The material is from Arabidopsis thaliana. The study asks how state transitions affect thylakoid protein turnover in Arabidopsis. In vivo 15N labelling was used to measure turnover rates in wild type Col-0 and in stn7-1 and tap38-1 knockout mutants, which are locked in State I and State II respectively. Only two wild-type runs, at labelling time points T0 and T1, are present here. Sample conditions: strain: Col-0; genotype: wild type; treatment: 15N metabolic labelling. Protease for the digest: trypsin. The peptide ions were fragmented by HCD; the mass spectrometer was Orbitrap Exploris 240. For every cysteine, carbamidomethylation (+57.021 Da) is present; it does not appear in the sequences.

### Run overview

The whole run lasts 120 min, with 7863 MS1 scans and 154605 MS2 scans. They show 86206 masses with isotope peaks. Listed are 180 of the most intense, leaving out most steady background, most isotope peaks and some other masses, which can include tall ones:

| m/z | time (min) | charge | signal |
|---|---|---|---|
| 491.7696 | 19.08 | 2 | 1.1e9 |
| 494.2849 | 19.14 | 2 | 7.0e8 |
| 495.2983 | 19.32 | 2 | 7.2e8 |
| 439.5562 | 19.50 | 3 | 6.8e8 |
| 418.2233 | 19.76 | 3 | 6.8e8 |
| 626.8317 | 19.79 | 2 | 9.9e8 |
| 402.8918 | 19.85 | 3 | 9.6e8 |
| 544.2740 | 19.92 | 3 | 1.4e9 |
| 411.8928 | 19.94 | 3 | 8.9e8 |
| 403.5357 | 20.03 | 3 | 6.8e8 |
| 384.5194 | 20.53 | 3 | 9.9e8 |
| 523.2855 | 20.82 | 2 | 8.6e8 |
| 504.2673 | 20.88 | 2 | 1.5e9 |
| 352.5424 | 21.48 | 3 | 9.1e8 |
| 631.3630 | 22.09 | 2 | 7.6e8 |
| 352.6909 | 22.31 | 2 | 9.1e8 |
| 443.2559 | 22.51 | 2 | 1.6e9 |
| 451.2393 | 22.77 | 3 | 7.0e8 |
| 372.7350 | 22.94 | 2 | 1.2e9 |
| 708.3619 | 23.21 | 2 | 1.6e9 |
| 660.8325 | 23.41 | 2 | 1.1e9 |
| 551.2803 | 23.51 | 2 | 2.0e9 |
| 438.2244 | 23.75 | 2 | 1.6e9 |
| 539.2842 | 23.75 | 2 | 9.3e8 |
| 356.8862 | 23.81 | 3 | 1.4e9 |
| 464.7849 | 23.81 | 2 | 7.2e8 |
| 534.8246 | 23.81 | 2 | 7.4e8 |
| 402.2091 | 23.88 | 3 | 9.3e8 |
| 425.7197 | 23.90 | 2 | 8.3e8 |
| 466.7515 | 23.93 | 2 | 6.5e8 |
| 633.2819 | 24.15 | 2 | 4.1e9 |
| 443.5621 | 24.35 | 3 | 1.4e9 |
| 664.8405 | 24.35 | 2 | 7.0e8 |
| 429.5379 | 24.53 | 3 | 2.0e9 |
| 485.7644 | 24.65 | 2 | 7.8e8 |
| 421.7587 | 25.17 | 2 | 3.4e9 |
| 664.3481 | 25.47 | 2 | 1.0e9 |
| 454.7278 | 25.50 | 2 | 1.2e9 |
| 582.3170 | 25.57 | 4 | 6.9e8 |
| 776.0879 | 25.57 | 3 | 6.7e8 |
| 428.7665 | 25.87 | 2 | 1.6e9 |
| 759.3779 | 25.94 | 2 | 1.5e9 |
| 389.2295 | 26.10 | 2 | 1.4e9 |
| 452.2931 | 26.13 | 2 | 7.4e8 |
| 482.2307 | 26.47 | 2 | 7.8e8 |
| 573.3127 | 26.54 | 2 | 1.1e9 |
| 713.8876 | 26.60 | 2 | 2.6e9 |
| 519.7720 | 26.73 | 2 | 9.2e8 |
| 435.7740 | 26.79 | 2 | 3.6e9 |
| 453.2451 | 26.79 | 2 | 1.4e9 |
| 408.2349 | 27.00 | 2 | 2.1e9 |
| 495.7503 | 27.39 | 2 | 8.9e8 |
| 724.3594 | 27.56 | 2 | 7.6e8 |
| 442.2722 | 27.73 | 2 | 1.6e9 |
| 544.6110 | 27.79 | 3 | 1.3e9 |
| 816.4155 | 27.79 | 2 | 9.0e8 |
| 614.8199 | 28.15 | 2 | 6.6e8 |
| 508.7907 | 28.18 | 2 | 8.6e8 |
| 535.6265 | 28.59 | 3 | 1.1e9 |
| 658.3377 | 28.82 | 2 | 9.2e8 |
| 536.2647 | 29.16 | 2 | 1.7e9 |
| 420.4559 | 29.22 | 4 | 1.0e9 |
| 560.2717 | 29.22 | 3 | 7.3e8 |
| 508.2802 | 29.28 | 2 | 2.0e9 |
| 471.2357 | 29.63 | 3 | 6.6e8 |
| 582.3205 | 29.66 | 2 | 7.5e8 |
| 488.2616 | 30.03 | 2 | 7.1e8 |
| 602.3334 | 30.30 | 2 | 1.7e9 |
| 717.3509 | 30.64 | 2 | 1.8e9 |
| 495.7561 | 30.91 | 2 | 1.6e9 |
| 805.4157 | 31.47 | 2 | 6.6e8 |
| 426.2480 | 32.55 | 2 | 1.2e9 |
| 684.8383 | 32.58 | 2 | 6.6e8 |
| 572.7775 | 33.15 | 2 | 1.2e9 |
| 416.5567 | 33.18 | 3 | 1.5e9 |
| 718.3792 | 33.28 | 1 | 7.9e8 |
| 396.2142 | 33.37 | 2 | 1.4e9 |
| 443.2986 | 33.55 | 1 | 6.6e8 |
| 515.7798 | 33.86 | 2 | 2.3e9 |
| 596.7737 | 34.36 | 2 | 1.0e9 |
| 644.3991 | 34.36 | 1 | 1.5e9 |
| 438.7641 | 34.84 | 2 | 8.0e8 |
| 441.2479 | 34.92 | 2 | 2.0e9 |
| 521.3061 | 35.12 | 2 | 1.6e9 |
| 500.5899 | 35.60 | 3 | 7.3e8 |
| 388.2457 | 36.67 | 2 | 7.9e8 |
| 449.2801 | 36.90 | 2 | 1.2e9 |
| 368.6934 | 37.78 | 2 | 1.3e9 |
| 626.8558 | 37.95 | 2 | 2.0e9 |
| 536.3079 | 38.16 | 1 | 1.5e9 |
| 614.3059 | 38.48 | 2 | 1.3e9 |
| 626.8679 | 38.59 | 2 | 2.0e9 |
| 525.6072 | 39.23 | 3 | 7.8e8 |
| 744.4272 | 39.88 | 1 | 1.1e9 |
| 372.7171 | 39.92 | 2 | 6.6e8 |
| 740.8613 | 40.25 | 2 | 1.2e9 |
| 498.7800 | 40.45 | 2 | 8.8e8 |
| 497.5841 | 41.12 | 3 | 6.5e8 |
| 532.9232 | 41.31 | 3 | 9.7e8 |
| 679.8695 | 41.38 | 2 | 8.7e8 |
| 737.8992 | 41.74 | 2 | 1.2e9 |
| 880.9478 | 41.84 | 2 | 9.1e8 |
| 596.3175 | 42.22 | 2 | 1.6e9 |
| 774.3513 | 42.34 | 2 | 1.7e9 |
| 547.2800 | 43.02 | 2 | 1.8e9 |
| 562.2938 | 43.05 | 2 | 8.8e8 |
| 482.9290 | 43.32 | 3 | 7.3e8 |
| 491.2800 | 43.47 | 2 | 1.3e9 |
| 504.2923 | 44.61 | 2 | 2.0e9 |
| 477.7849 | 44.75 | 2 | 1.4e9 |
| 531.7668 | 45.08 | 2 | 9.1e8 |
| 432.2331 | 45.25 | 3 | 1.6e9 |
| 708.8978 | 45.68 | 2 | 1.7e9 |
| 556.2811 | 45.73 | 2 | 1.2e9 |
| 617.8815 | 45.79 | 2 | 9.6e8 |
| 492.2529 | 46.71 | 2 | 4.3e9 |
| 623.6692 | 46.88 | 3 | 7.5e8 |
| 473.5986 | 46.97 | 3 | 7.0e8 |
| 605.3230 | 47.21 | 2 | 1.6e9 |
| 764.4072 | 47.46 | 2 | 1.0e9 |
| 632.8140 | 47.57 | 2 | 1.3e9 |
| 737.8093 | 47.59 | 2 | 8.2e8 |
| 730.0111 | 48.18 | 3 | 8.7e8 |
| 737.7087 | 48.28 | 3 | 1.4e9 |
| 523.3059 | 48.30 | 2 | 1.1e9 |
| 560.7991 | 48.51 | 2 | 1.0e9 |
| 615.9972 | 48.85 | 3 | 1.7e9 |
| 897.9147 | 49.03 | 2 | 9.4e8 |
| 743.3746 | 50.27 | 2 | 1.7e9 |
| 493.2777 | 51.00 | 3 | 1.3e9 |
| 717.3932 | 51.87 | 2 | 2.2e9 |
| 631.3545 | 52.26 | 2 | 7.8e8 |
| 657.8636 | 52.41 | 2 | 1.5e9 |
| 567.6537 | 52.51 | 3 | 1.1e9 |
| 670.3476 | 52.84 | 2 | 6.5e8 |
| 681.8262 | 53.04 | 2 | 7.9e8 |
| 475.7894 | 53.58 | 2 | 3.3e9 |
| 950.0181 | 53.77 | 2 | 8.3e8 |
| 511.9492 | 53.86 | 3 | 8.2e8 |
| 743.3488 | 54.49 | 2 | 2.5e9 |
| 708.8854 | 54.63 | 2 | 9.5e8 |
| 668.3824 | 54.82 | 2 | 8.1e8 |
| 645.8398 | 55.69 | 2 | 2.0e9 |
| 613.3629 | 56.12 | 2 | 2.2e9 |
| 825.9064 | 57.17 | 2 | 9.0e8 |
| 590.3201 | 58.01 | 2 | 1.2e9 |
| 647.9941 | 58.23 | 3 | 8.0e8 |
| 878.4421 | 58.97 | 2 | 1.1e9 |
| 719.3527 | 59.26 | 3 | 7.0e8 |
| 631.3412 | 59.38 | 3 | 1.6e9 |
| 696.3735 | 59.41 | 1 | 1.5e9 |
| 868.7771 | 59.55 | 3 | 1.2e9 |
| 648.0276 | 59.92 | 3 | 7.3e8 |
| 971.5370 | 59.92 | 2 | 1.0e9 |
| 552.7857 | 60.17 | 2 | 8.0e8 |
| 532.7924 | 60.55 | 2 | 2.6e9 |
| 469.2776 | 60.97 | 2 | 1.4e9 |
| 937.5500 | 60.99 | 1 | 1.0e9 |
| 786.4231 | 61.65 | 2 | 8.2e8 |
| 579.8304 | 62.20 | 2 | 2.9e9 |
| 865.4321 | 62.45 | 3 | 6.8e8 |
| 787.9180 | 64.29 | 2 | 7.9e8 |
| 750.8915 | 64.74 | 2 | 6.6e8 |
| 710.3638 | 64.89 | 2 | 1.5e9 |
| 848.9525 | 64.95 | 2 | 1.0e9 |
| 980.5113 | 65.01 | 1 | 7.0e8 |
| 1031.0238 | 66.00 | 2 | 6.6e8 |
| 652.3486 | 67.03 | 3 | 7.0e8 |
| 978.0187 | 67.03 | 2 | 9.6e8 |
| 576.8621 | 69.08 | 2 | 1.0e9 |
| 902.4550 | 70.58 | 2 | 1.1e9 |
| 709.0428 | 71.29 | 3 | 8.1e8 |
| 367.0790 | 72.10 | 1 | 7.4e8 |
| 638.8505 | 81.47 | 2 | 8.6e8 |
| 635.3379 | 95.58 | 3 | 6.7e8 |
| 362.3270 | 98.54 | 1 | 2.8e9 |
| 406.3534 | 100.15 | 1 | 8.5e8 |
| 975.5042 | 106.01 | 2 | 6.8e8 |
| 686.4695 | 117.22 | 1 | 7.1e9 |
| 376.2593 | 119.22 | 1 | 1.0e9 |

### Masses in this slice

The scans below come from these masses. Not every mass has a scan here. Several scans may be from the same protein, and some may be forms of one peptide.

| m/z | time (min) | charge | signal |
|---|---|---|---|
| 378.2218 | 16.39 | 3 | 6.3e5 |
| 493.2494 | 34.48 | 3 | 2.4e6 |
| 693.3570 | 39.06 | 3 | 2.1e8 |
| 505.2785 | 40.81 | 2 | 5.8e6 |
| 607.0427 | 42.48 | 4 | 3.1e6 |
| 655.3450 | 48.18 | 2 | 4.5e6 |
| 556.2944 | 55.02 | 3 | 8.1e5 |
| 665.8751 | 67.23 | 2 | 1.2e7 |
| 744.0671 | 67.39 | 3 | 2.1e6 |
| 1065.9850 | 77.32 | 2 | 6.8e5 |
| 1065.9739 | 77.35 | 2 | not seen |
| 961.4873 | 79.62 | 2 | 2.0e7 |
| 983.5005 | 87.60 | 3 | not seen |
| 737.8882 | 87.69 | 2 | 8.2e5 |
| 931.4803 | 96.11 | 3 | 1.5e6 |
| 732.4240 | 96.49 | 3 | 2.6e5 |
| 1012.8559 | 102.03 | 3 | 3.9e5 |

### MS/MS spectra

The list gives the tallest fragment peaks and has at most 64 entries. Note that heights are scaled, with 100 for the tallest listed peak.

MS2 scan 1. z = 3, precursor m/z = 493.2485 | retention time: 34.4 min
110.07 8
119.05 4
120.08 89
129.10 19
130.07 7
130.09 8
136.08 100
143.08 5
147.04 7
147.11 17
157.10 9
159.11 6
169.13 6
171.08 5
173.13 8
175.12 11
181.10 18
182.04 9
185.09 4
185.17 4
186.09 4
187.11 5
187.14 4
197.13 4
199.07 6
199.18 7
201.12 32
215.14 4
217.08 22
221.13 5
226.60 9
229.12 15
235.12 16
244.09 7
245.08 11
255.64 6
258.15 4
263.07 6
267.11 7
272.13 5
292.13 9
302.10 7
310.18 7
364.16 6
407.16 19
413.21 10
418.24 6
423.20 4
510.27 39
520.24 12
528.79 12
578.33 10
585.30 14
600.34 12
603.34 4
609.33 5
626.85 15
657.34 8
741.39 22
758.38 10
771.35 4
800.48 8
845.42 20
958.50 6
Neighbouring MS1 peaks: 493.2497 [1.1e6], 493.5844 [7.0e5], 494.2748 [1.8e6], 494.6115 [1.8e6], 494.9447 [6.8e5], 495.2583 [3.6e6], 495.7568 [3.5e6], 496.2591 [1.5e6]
Candidate: YQDLISTFPHEK
Confidence in the match: 0.99
From: Cytosolic sulfotransferase 18 (SOT18, Q9C9C9)
Assigned peaks:
110.07  immonium H
120.08  immonium F
129.10  y1-H2O
130.09  y1-NH3
136.08  immonium Y
147.11  y1
173.13  internal IS-CO
201.12  internal IS
229.12  internal DL
235.12  internal PH
244.09  internal QD
255.64  y4^2
258.15  y2-H2O
292.13  b2
364.16  internal PHE
407.16  b3
413.21  y3
510.27  y4
520.24  b4
585.30  y10-NH3^2
657.34  y5
758.38  y6
845.42  y7
958.50  y8

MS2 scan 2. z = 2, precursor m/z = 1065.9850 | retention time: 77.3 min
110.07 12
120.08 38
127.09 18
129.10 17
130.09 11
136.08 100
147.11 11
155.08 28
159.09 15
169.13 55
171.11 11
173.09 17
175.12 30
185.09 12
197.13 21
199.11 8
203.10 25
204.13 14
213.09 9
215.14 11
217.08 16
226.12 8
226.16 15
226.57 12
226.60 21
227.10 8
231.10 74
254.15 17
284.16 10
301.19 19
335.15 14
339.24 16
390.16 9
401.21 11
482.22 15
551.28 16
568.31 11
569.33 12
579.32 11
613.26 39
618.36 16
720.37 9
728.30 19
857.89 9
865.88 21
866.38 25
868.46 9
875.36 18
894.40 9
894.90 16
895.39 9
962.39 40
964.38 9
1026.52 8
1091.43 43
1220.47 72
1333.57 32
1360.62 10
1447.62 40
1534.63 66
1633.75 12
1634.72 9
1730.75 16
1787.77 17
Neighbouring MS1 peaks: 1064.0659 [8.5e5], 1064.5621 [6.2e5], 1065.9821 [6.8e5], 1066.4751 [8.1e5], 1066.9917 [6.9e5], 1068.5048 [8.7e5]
Candidate: TELGPVSNLEESFDMFCR
Confidence in the match: 0.99
From: Cytosolic sulfotransferase 18 (SOT18, Q9C9C9)
Assigned peaks:
120.08  immonium F
127.09  internal GP-CO
155.08  internal GP
169.13  internal PV-CO
171.11  internal LG
175.12  y1
197.13  internal PV
203.10  a2
213.09  b2-H2O
217.08  internal ES
231.10  b2
254.15  internal GPV
284.16  internal PVS
335.15  y2
401.21  b4
482.22  y3
579.32  b6-H2O
613.26  y4
728.30  y5
865.88  y14^2
866.38  y14^2+i
875.36  y6
894.40  y15^2
894.90  y15^2+i
962.39  y7
1091.43  y8
1220.47  y9
1333.57  y10
1447.62  y11
1534.63  y12
1730.75  y14
1787.77  y15

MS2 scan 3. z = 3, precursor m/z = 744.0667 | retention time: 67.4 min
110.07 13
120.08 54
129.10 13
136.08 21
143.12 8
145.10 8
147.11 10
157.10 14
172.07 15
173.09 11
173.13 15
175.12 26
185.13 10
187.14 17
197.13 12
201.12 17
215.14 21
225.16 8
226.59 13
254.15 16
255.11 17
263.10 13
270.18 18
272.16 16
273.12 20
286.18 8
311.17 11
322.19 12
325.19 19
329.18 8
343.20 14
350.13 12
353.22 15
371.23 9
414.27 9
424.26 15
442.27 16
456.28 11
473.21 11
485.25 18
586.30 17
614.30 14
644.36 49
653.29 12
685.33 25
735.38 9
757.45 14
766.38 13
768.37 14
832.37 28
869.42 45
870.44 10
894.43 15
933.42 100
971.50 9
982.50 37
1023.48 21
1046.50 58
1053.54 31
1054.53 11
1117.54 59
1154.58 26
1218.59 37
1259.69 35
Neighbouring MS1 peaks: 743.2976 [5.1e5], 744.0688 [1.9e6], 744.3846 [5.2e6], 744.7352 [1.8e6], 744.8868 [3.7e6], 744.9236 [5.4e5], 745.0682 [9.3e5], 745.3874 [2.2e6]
Candidate: GNTLFSTHIPYELLPDSVVK
Confidence in the match: 0.90
From: Cytosolic sulfotransferase 18 (SOT18, Q9C9C9)
Assigned peaks:
110.07  immonium H
120.08  immonium F
129.10  y1-H2O
136.08  immonium Y
147.11  y1
172.07  b2
173.13  y3^2
255.11  b3-H2O
273.12  b3
286.18  internal SVV
311.17  internal NTL-H2O
329.18  internal NTL
414.27  y4-H2O
473.21  internal FSTH
644.36  y6
757.45  y7
971.50  b9
1259.69  y11
Probably mixed in: FDSLEQLDEFSR (2+), giving y1 175.12, b2 263.10, b3 350.13, y5 653.29, y6 766.38, y7 894.43, y8 1023.48

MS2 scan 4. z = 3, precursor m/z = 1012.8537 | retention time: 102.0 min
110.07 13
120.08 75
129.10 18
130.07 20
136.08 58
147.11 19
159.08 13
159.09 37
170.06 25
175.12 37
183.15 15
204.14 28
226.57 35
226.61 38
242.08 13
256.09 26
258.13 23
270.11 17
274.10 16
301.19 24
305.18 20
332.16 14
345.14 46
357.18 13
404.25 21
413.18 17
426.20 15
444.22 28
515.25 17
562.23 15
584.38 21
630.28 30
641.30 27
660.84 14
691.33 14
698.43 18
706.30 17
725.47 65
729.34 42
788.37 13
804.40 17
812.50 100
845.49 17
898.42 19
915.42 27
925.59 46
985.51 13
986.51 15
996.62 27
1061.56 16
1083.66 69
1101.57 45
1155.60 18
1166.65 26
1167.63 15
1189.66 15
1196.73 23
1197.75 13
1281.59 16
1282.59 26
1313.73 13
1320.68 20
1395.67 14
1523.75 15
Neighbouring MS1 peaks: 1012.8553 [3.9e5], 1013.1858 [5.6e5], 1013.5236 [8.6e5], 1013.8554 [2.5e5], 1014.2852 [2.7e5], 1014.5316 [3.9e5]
Candidate: DSAAVADVWPSTSAFDGYLSALSPIQLVR
Confidence in the match: 0.99
From: TBCC domain-containing protein 1 (AT9943_LOCUS13915, A0A7G2ESB1)
Assigned peaks:
120.08  immonium F
136.08  immonium Y
159.08  internal SA
159.09  immonium W
175.12  y1
256.09  b3-H2O
274.10  b3
345.14  b4
357.18  internal AVAD
426.20  b5-H2O
444.22  b5
515.25  b6
630.28  b7
725.47  y6
729.34  b8
812.50  y7
915.42  b9
925.59  y8
996.62  y9
1061.56  y20^2
1083.66  y10
1196.73  y11

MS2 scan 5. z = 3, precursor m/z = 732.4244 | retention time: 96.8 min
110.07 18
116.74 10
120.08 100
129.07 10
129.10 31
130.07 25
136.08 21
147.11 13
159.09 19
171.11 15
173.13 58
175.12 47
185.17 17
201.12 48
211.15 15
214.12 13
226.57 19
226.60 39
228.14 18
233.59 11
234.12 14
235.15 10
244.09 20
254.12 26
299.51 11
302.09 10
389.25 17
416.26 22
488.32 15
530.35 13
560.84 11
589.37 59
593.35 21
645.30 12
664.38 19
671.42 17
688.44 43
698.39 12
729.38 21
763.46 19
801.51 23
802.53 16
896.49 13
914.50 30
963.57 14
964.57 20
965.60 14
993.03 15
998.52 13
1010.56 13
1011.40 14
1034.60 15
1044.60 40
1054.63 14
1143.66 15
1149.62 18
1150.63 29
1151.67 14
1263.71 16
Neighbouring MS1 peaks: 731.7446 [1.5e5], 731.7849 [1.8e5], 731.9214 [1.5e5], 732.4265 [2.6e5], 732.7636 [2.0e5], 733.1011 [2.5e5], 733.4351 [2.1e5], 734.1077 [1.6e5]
Candidate: LSEAQLSPLLVNELVTVITR
Confidence in the match: 0.99
From: Farnesylcysteine lyase (FCLY, P57681)
Assigned peaks:
173.13  a2
175.12  y1
201.12  b2
389.25  y3
488.32  y4
589.37  y5
688.44  y6
729.38  b7
801.51  y7
1034.60  b10-H2O
1044.60  y9
1143.66  y10
1151.67  b11

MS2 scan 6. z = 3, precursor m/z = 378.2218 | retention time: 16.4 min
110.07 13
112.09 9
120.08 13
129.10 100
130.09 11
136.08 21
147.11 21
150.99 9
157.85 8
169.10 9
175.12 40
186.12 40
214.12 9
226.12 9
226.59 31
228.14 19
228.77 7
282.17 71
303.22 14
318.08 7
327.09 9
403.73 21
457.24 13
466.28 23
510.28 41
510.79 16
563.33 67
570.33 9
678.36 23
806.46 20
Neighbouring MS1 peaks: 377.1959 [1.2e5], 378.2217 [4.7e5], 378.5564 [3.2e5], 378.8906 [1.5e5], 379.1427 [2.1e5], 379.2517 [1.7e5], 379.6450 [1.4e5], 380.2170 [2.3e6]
Candidate: INVKDPYKR
Confidence in the match: 0.99
From: Protein CHAPERONE-LIKE PROTEIN OF POR1, chloroplastic (C24_LOCUS15357, A0A5S9XJR6)
Assigned peaks:
112.09  immonium R-NH3
136.08  immonium Y
175.12  y1
186.12  internal NV-CO
214.12  internal NV
228.14  b2
282.17  y4^2
303.22  y2
403.73  y6^2
457.24  internal NVKD
466.28  y3
510.28  y8^2
563.33  y4
570.33  b5
678.36  y5
806.46  y6

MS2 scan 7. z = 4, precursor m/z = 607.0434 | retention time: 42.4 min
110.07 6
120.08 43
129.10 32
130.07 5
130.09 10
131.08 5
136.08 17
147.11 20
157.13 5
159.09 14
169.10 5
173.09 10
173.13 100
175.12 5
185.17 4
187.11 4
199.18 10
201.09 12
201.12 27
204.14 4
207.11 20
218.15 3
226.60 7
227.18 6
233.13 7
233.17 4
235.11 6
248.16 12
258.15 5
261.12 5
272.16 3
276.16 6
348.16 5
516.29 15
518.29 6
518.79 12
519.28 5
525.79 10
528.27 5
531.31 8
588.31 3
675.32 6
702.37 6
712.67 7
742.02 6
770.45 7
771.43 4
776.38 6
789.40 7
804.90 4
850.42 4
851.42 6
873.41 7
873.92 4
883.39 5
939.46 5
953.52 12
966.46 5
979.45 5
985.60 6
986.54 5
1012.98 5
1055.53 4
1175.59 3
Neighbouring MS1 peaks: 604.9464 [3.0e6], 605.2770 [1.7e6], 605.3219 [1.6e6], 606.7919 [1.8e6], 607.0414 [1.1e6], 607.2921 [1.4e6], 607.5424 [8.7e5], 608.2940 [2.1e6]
Candidate: SLAEFMGHGFTAEEEEKGVVEK isolated at M+1
Confidence in the match: 0.90
From: Cytosolic sulfotransferase 18 (SOT18, Q9C9C9)
Assigned peaks:
110.07  immonium H
120.08  immonium F
129.10  y1-H2O
130.07  y2-NH3^2
130.09  y1-NH3
147.11  y1
173.09  internal TA
173.13  a2
201.09  internal AE
201.12  b2
258.15  y2-H2O
272.16  b3
276.16  y2
348.16  internal AEF
531.31  y5
675.32  y18^3
742.02  y20^3
770.45  y7-H2O
771.43  y7-NH3
776.38  y14^2
873.41  b8
883.39  b16^2
1175.59  y10

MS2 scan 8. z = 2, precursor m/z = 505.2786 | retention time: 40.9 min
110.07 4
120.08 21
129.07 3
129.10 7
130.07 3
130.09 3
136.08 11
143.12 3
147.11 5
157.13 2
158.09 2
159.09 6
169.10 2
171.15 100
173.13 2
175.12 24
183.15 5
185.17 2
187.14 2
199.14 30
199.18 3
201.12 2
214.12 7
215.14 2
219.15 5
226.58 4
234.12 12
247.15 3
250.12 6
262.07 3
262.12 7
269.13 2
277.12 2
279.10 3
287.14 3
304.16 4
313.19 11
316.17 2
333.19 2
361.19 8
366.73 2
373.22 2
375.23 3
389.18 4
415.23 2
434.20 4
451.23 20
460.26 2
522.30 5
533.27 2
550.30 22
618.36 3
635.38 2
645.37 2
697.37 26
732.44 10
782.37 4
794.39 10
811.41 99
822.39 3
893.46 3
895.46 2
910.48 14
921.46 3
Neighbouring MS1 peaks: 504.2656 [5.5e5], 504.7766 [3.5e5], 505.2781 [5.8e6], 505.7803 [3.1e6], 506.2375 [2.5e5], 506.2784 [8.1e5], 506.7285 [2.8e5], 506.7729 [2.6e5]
Candidate: VVNFVFER
Confidence in the match: 0.99
From: Protein CHAPERONE-LIKE PROTEIN OF POR1, chloroplastic (C24_LOCUS15357, A0A5S9XJR6)
Assigned peaks:
120.08  immonium F
158.09  y1-NH3
171.15  a2
175.12  y1
199.14  b2
214.12  internal VN
219.15  internal FV-CO
234.12  internal NF-CO
247.15  internal FV
262.12  internal NF
277.12  internal FE
287.14  y2-NH3
304.16  y2
313.19  b3
361.19  internal VNF
451.23  y3
460.26  b4
533.27  y4-NH3
550.30  y4
697.37  y5
794.39  y6-NH3
811.41  y6
910.48  y7

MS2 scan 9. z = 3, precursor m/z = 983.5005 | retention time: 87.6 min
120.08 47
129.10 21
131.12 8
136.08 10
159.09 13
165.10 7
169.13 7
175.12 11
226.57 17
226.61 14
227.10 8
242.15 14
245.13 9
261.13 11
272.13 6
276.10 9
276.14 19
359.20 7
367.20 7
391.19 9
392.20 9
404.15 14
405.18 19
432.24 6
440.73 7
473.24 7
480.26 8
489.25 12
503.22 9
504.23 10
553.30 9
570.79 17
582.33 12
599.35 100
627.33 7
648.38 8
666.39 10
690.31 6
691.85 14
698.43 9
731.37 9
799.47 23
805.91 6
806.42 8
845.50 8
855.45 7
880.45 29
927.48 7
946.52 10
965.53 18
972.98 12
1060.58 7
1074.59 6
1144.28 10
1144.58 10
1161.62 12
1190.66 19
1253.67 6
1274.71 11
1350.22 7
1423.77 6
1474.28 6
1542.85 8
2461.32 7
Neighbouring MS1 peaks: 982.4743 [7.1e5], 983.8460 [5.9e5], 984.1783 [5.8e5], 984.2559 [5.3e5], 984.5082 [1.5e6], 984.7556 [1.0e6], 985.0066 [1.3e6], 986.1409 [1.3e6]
Candidate: RNPHEFVPYIEIDFPFFPEVDVLK isolated at M+1
Confidence in the match: 0.90
From: Cytosolic sulfotransferase 18 (SOT18, Q9C9C9)
Assigned peaks:
120.08  immonium F
129.10  y1-H2O
136.08  immonium Y
391.19  b6^2
392.20  internal FPF
440.73  b7^2
473.24  internal EFVP
489.25  b8^2
570.79  b9^2
627.33  b10^2
691.85  b11^2
731.37  internal PYIEID
799.47  y7
805.91  b13^2
806.42  b13^2+i
880.45  b7
946.52  y8
1190.66  y10

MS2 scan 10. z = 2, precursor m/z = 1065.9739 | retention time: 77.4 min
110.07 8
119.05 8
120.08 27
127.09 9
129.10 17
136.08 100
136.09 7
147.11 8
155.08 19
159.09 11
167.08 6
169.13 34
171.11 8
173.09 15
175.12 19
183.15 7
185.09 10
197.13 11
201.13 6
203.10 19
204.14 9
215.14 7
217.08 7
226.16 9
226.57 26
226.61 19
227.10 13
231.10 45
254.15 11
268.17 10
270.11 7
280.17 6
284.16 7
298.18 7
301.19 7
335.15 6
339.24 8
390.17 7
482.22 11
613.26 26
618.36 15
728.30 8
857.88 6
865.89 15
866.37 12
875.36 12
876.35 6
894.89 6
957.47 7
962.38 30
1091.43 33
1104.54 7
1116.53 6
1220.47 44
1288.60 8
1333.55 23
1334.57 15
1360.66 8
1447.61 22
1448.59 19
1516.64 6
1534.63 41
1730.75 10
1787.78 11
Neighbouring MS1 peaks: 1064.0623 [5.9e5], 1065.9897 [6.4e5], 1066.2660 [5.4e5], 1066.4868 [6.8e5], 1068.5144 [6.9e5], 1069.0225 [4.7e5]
Same precursor as scan 2 and at about the same time. Shared peaks include scan 2's y8, y9, y10, y11, y12, y14, y14^2 and y15.
Candidate: TELGPVSNLEESFDMFCR
Confidence in the match: 0.99
From: Cytosolic sulfotransferase 18 (SOT18, Q9C9C9)
Assigned peaks:
120.08  immonium F
127.09  internal GP-CO
155.08  internal GP
169.13  internal PV-CO
171.11  internal LG
175.12  y1
197.13  internal PV
203.10  a2
217.08  internal ES
231.10  b2
254.15  internal GPV
268.17  internal LGP
284.16  internal PVS
335.15  y2
482.22  y3
613.26  y4
728.30  y5
865.89  y14^2
875.36  y6
962.38  y7
1091.43  y8
1220.47  y9
1333.55  y10
1447.61  y11
1516.64  y12-H2O
1534.63  y12
1730.75  y14
1787.78  y15

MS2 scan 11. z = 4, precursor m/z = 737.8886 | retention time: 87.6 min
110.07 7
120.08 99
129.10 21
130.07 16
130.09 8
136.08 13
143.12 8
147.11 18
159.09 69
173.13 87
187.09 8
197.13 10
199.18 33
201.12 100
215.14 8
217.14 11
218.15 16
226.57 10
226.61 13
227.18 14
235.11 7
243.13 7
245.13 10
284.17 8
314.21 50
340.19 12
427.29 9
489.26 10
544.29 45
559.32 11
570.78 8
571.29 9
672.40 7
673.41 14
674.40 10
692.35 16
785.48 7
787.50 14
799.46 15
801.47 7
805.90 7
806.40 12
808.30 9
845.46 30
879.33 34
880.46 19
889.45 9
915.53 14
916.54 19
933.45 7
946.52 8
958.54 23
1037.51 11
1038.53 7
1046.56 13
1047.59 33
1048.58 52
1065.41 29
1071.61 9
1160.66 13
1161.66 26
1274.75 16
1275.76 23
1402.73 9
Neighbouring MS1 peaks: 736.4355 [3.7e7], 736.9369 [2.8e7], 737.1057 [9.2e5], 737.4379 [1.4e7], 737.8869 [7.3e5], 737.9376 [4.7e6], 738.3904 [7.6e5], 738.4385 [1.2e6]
Candidate: RNPHEFVPYIEIDFPFFPEVDVLK isolated at M+1
Confidence in the match: 0.90
From: Cytosolic sulfotransferase 18 (SOT18, Q9C9C9)
Assigned peaks:
110.07  immonium H
120.08  immonium F
129.10  y1-H2O
130.09  y1-NH3
136.08  immonium Y
147.11  y1
489.26  b8^2
570.78  b9^2
571.29  b9^2+i
799.46  y7
805.90  b13^2
806.40  b13^2+i
946.52  y8

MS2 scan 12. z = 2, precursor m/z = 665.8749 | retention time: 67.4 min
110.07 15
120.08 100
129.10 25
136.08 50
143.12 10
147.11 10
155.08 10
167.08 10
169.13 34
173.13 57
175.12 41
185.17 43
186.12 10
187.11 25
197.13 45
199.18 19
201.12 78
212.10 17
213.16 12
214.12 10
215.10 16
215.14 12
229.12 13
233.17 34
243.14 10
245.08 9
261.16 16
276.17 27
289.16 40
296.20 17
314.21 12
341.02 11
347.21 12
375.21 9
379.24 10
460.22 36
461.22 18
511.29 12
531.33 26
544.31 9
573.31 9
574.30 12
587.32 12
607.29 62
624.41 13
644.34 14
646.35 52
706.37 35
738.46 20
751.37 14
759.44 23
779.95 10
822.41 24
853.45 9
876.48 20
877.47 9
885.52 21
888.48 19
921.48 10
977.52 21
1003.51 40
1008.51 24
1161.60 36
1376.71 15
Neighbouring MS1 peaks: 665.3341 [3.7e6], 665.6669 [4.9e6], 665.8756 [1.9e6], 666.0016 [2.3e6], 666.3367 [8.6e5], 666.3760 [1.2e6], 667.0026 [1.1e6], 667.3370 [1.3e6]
Candidate: LTIDEWKAINK
Confidence in the match: 0.75
From: C2 domain-containing protein (AN1_LOCUS3923, A0A654ELM5), if the peptide is right
Assigned peaks:
129.10  y1-H2O
147.11  y1
197.13  b2-H2O
215.14  b2
261.16  y2
759.44  y6
888.48  y7
1003.51  y8

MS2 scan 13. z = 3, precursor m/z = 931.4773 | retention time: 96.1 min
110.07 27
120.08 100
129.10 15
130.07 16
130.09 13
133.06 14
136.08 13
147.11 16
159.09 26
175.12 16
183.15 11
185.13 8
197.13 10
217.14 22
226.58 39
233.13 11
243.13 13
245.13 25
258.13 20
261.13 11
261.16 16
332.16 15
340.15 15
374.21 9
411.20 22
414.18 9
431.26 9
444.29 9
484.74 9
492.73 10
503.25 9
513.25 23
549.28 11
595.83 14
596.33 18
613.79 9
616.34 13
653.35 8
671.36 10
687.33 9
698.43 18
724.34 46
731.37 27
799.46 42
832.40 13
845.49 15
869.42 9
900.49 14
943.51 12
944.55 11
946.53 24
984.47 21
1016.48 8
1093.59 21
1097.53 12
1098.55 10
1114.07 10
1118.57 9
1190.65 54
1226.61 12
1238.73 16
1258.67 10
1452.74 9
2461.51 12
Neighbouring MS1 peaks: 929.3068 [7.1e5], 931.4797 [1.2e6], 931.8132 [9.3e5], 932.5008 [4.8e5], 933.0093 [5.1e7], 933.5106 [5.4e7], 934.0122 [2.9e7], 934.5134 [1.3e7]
Candidate: NPHEFVPYIEIDFPFFPEVDVLK isolated at M+1
Confidence in the match: 0.99
From: Cytosolic sulfotransferase 18 (SOT18, Q9C9C9)
Assigned peaks:
110.07  immonium H
120.08  immonium F
129.10  y1-H2O
130.09  y1-NH3
136.08  immonium Y
147.11  y1
197.13  internal VP
217.14  internal FP-CO
233.13  internal PY-CO
243.13  internal IE
245.13  internal FP
261.13  internal PY
374.21  internal PYI
411.20  b7^2
414.18  internal HEF
492.73  b8^2
513.25  internal HEFV
549.28  b9^2
595.83  y10^2
596.33  y10^2+i
613.79  b10^2
616.34  internal PYIEI
653.35  internal PEVDVL
724.34  b6
731.37  internal PYIEID
799.46  y7
946.53  y8
984.47  b8
1093.59  y9
1097.53  b9
1190.65  y10
1452.74  y12

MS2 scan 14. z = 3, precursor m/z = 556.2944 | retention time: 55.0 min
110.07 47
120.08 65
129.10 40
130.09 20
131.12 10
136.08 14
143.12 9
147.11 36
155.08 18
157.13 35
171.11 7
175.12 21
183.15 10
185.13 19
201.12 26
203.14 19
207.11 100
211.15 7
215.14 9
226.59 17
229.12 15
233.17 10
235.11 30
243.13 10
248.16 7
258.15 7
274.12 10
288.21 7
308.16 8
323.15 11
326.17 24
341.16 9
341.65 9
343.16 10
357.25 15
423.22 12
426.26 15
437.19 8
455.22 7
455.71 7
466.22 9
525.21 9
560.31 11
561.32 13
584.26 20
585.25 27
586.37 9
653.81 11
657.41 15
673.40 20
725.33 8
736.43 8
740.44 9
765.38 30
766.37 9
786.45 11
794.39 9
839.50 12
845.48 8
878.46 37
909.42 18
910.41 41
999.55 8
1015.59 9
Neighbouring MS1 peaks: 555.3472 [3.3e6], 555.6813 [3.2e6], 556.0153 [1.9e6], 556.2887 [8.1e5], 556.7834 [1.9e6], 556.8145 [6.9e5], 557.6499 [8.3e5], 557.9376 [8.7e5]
Candidate: [Gln->pyro-Glu]-QFHEVIGHFVEITK
Confidence in the match: 0.90
From: Transcription factor Pur-alpha 1 (PURA1, Q9SKZ1)
Assigned peaks:
110.07  immonium H
120.08  immonium F
129.10  y1-H2O
130.09  y1-NH3
147.11  y1
248.16  y2
466.22  b8^2
525.21  b4
653.81  b11^2
736.43  y6
794.39  b7

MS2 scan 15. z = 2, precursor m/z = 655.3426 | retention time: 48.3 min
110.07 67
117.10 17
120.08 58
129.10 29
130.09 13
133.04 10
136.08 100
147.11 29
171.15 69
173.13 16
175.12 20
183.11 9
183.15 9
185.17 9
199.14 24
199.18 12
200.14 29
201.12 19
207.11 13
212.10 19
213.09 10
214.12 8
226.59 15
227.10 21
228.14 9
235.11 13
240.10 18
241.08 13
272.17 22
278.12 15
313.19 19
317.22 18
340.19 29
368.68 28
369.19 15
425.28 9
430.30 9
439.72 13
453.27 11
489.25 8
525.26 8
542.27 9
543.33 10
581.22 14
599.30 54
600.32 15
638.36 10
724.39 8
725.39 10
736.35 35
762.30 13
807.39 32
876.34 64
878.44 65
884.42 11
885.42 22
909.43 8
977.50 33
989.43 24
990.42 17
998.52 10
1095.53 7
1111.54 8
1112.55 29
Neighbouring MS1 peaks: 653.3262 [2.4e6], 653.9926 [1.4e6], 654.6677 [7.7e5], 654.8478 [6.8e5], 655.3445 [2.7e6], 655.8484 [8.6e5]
Candidate: VVNLCSFETLK
Confidence in the match: 0.99
From: Cytosolic sulfotransferase 18 (SOT18, Q9C9C9)
Assigned peaks:
120.08  immonium F
129.10  y1-H2O
130.09  y1-NH3
133.04  immonium C(cam)
147.11  y1
171.15  a2
199.14  b2
313.19  b3
724.39  y6
884.42  y7
1111.54  y9

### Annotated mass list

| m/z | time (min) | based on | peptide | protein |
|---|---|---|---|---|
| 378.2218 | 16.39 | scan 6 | INVKDPYKR | Protein CHAPERONE-LIKE PROTEIN OF POR1, chloroplastic (A0A5S9XJR6) |
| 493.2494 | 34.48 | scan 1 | YQDLISTFPHEK | SOT18 |
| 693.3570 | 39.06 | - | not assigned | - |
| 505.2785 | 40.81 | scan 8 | VVNFVFER | Protein CHAPERONE-LIKE PROTEIN OF POR1, chloroplastic (A0A5S9XJR6) |
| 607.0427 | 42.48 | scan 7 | SLAEFMGHGFTAEEEEKGVVEK isolated at M+1 | SOT18 |
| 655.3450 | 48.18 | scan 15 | VVNLCSFETLK | SOT18 |
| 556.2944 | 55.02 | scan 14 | [Gln->pyro-Glu]-QFHEVIGHFVEITK | PURA1 |
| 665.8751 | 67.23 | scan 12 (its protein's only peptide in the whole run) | LTIDEWKAINK (uncertain) | C2 domain-containing protein (A0A654ELM5), if the peptide is right (rests on one peptide) |
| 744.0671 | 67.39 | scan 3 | GNTLFSTHIPYELLPDSVVK | SOT18 |
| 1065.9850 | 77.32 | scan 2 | TELGPVSNLEESFDMFCR | SOT18 |
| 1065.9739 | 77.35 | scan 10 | TELGPVSNLEESFDMFCR | SOT18 |
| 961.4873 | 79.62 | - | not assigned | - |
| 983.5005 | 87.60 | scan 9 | RNPHEFVPYIEIDFPFFPEVDVLK isolated at M+1 | SOT18 |
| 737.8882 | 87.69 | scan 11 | RNPHEFVPYIEIDFPFFPEVDVLK isolated at M+1 | SOT18 |
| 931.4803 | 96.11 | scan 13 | NPHEFVPYIEIDFPFFPEVDVLK isolated at M+1 | SOT18 |
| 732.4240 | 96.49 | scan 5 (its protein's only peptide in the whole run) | LSEAQLSPLLVNELVTVITR | FCLY (rests on one peptide) |
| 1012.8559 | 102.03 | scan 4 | DSAAVADVWPSTSAFDGYLSALSPIQLVR | TBCC domain-containing protein 1 (A0A7G2ESB1) |

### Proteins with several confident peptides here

- Scans 1, 2, 3, 7, 9, 10, 11, 13 and 15: 7 peptides of Cytosolic sulfotransferase 18 (SOT18, Q9C9C9). These scans cover residues 37-48, 122-145, 148-167, 195-212 and 256-288 of its 350 residues.
- Scans 6 and 8: 2 peptides of Protein CHAPERONE-LIKE PROTEIN OF POR1, chloroplastic (C24_LOCUS15357, A0A5S9XJR6). These scans cover residues 173-181 and 248-255 of its 365 residues.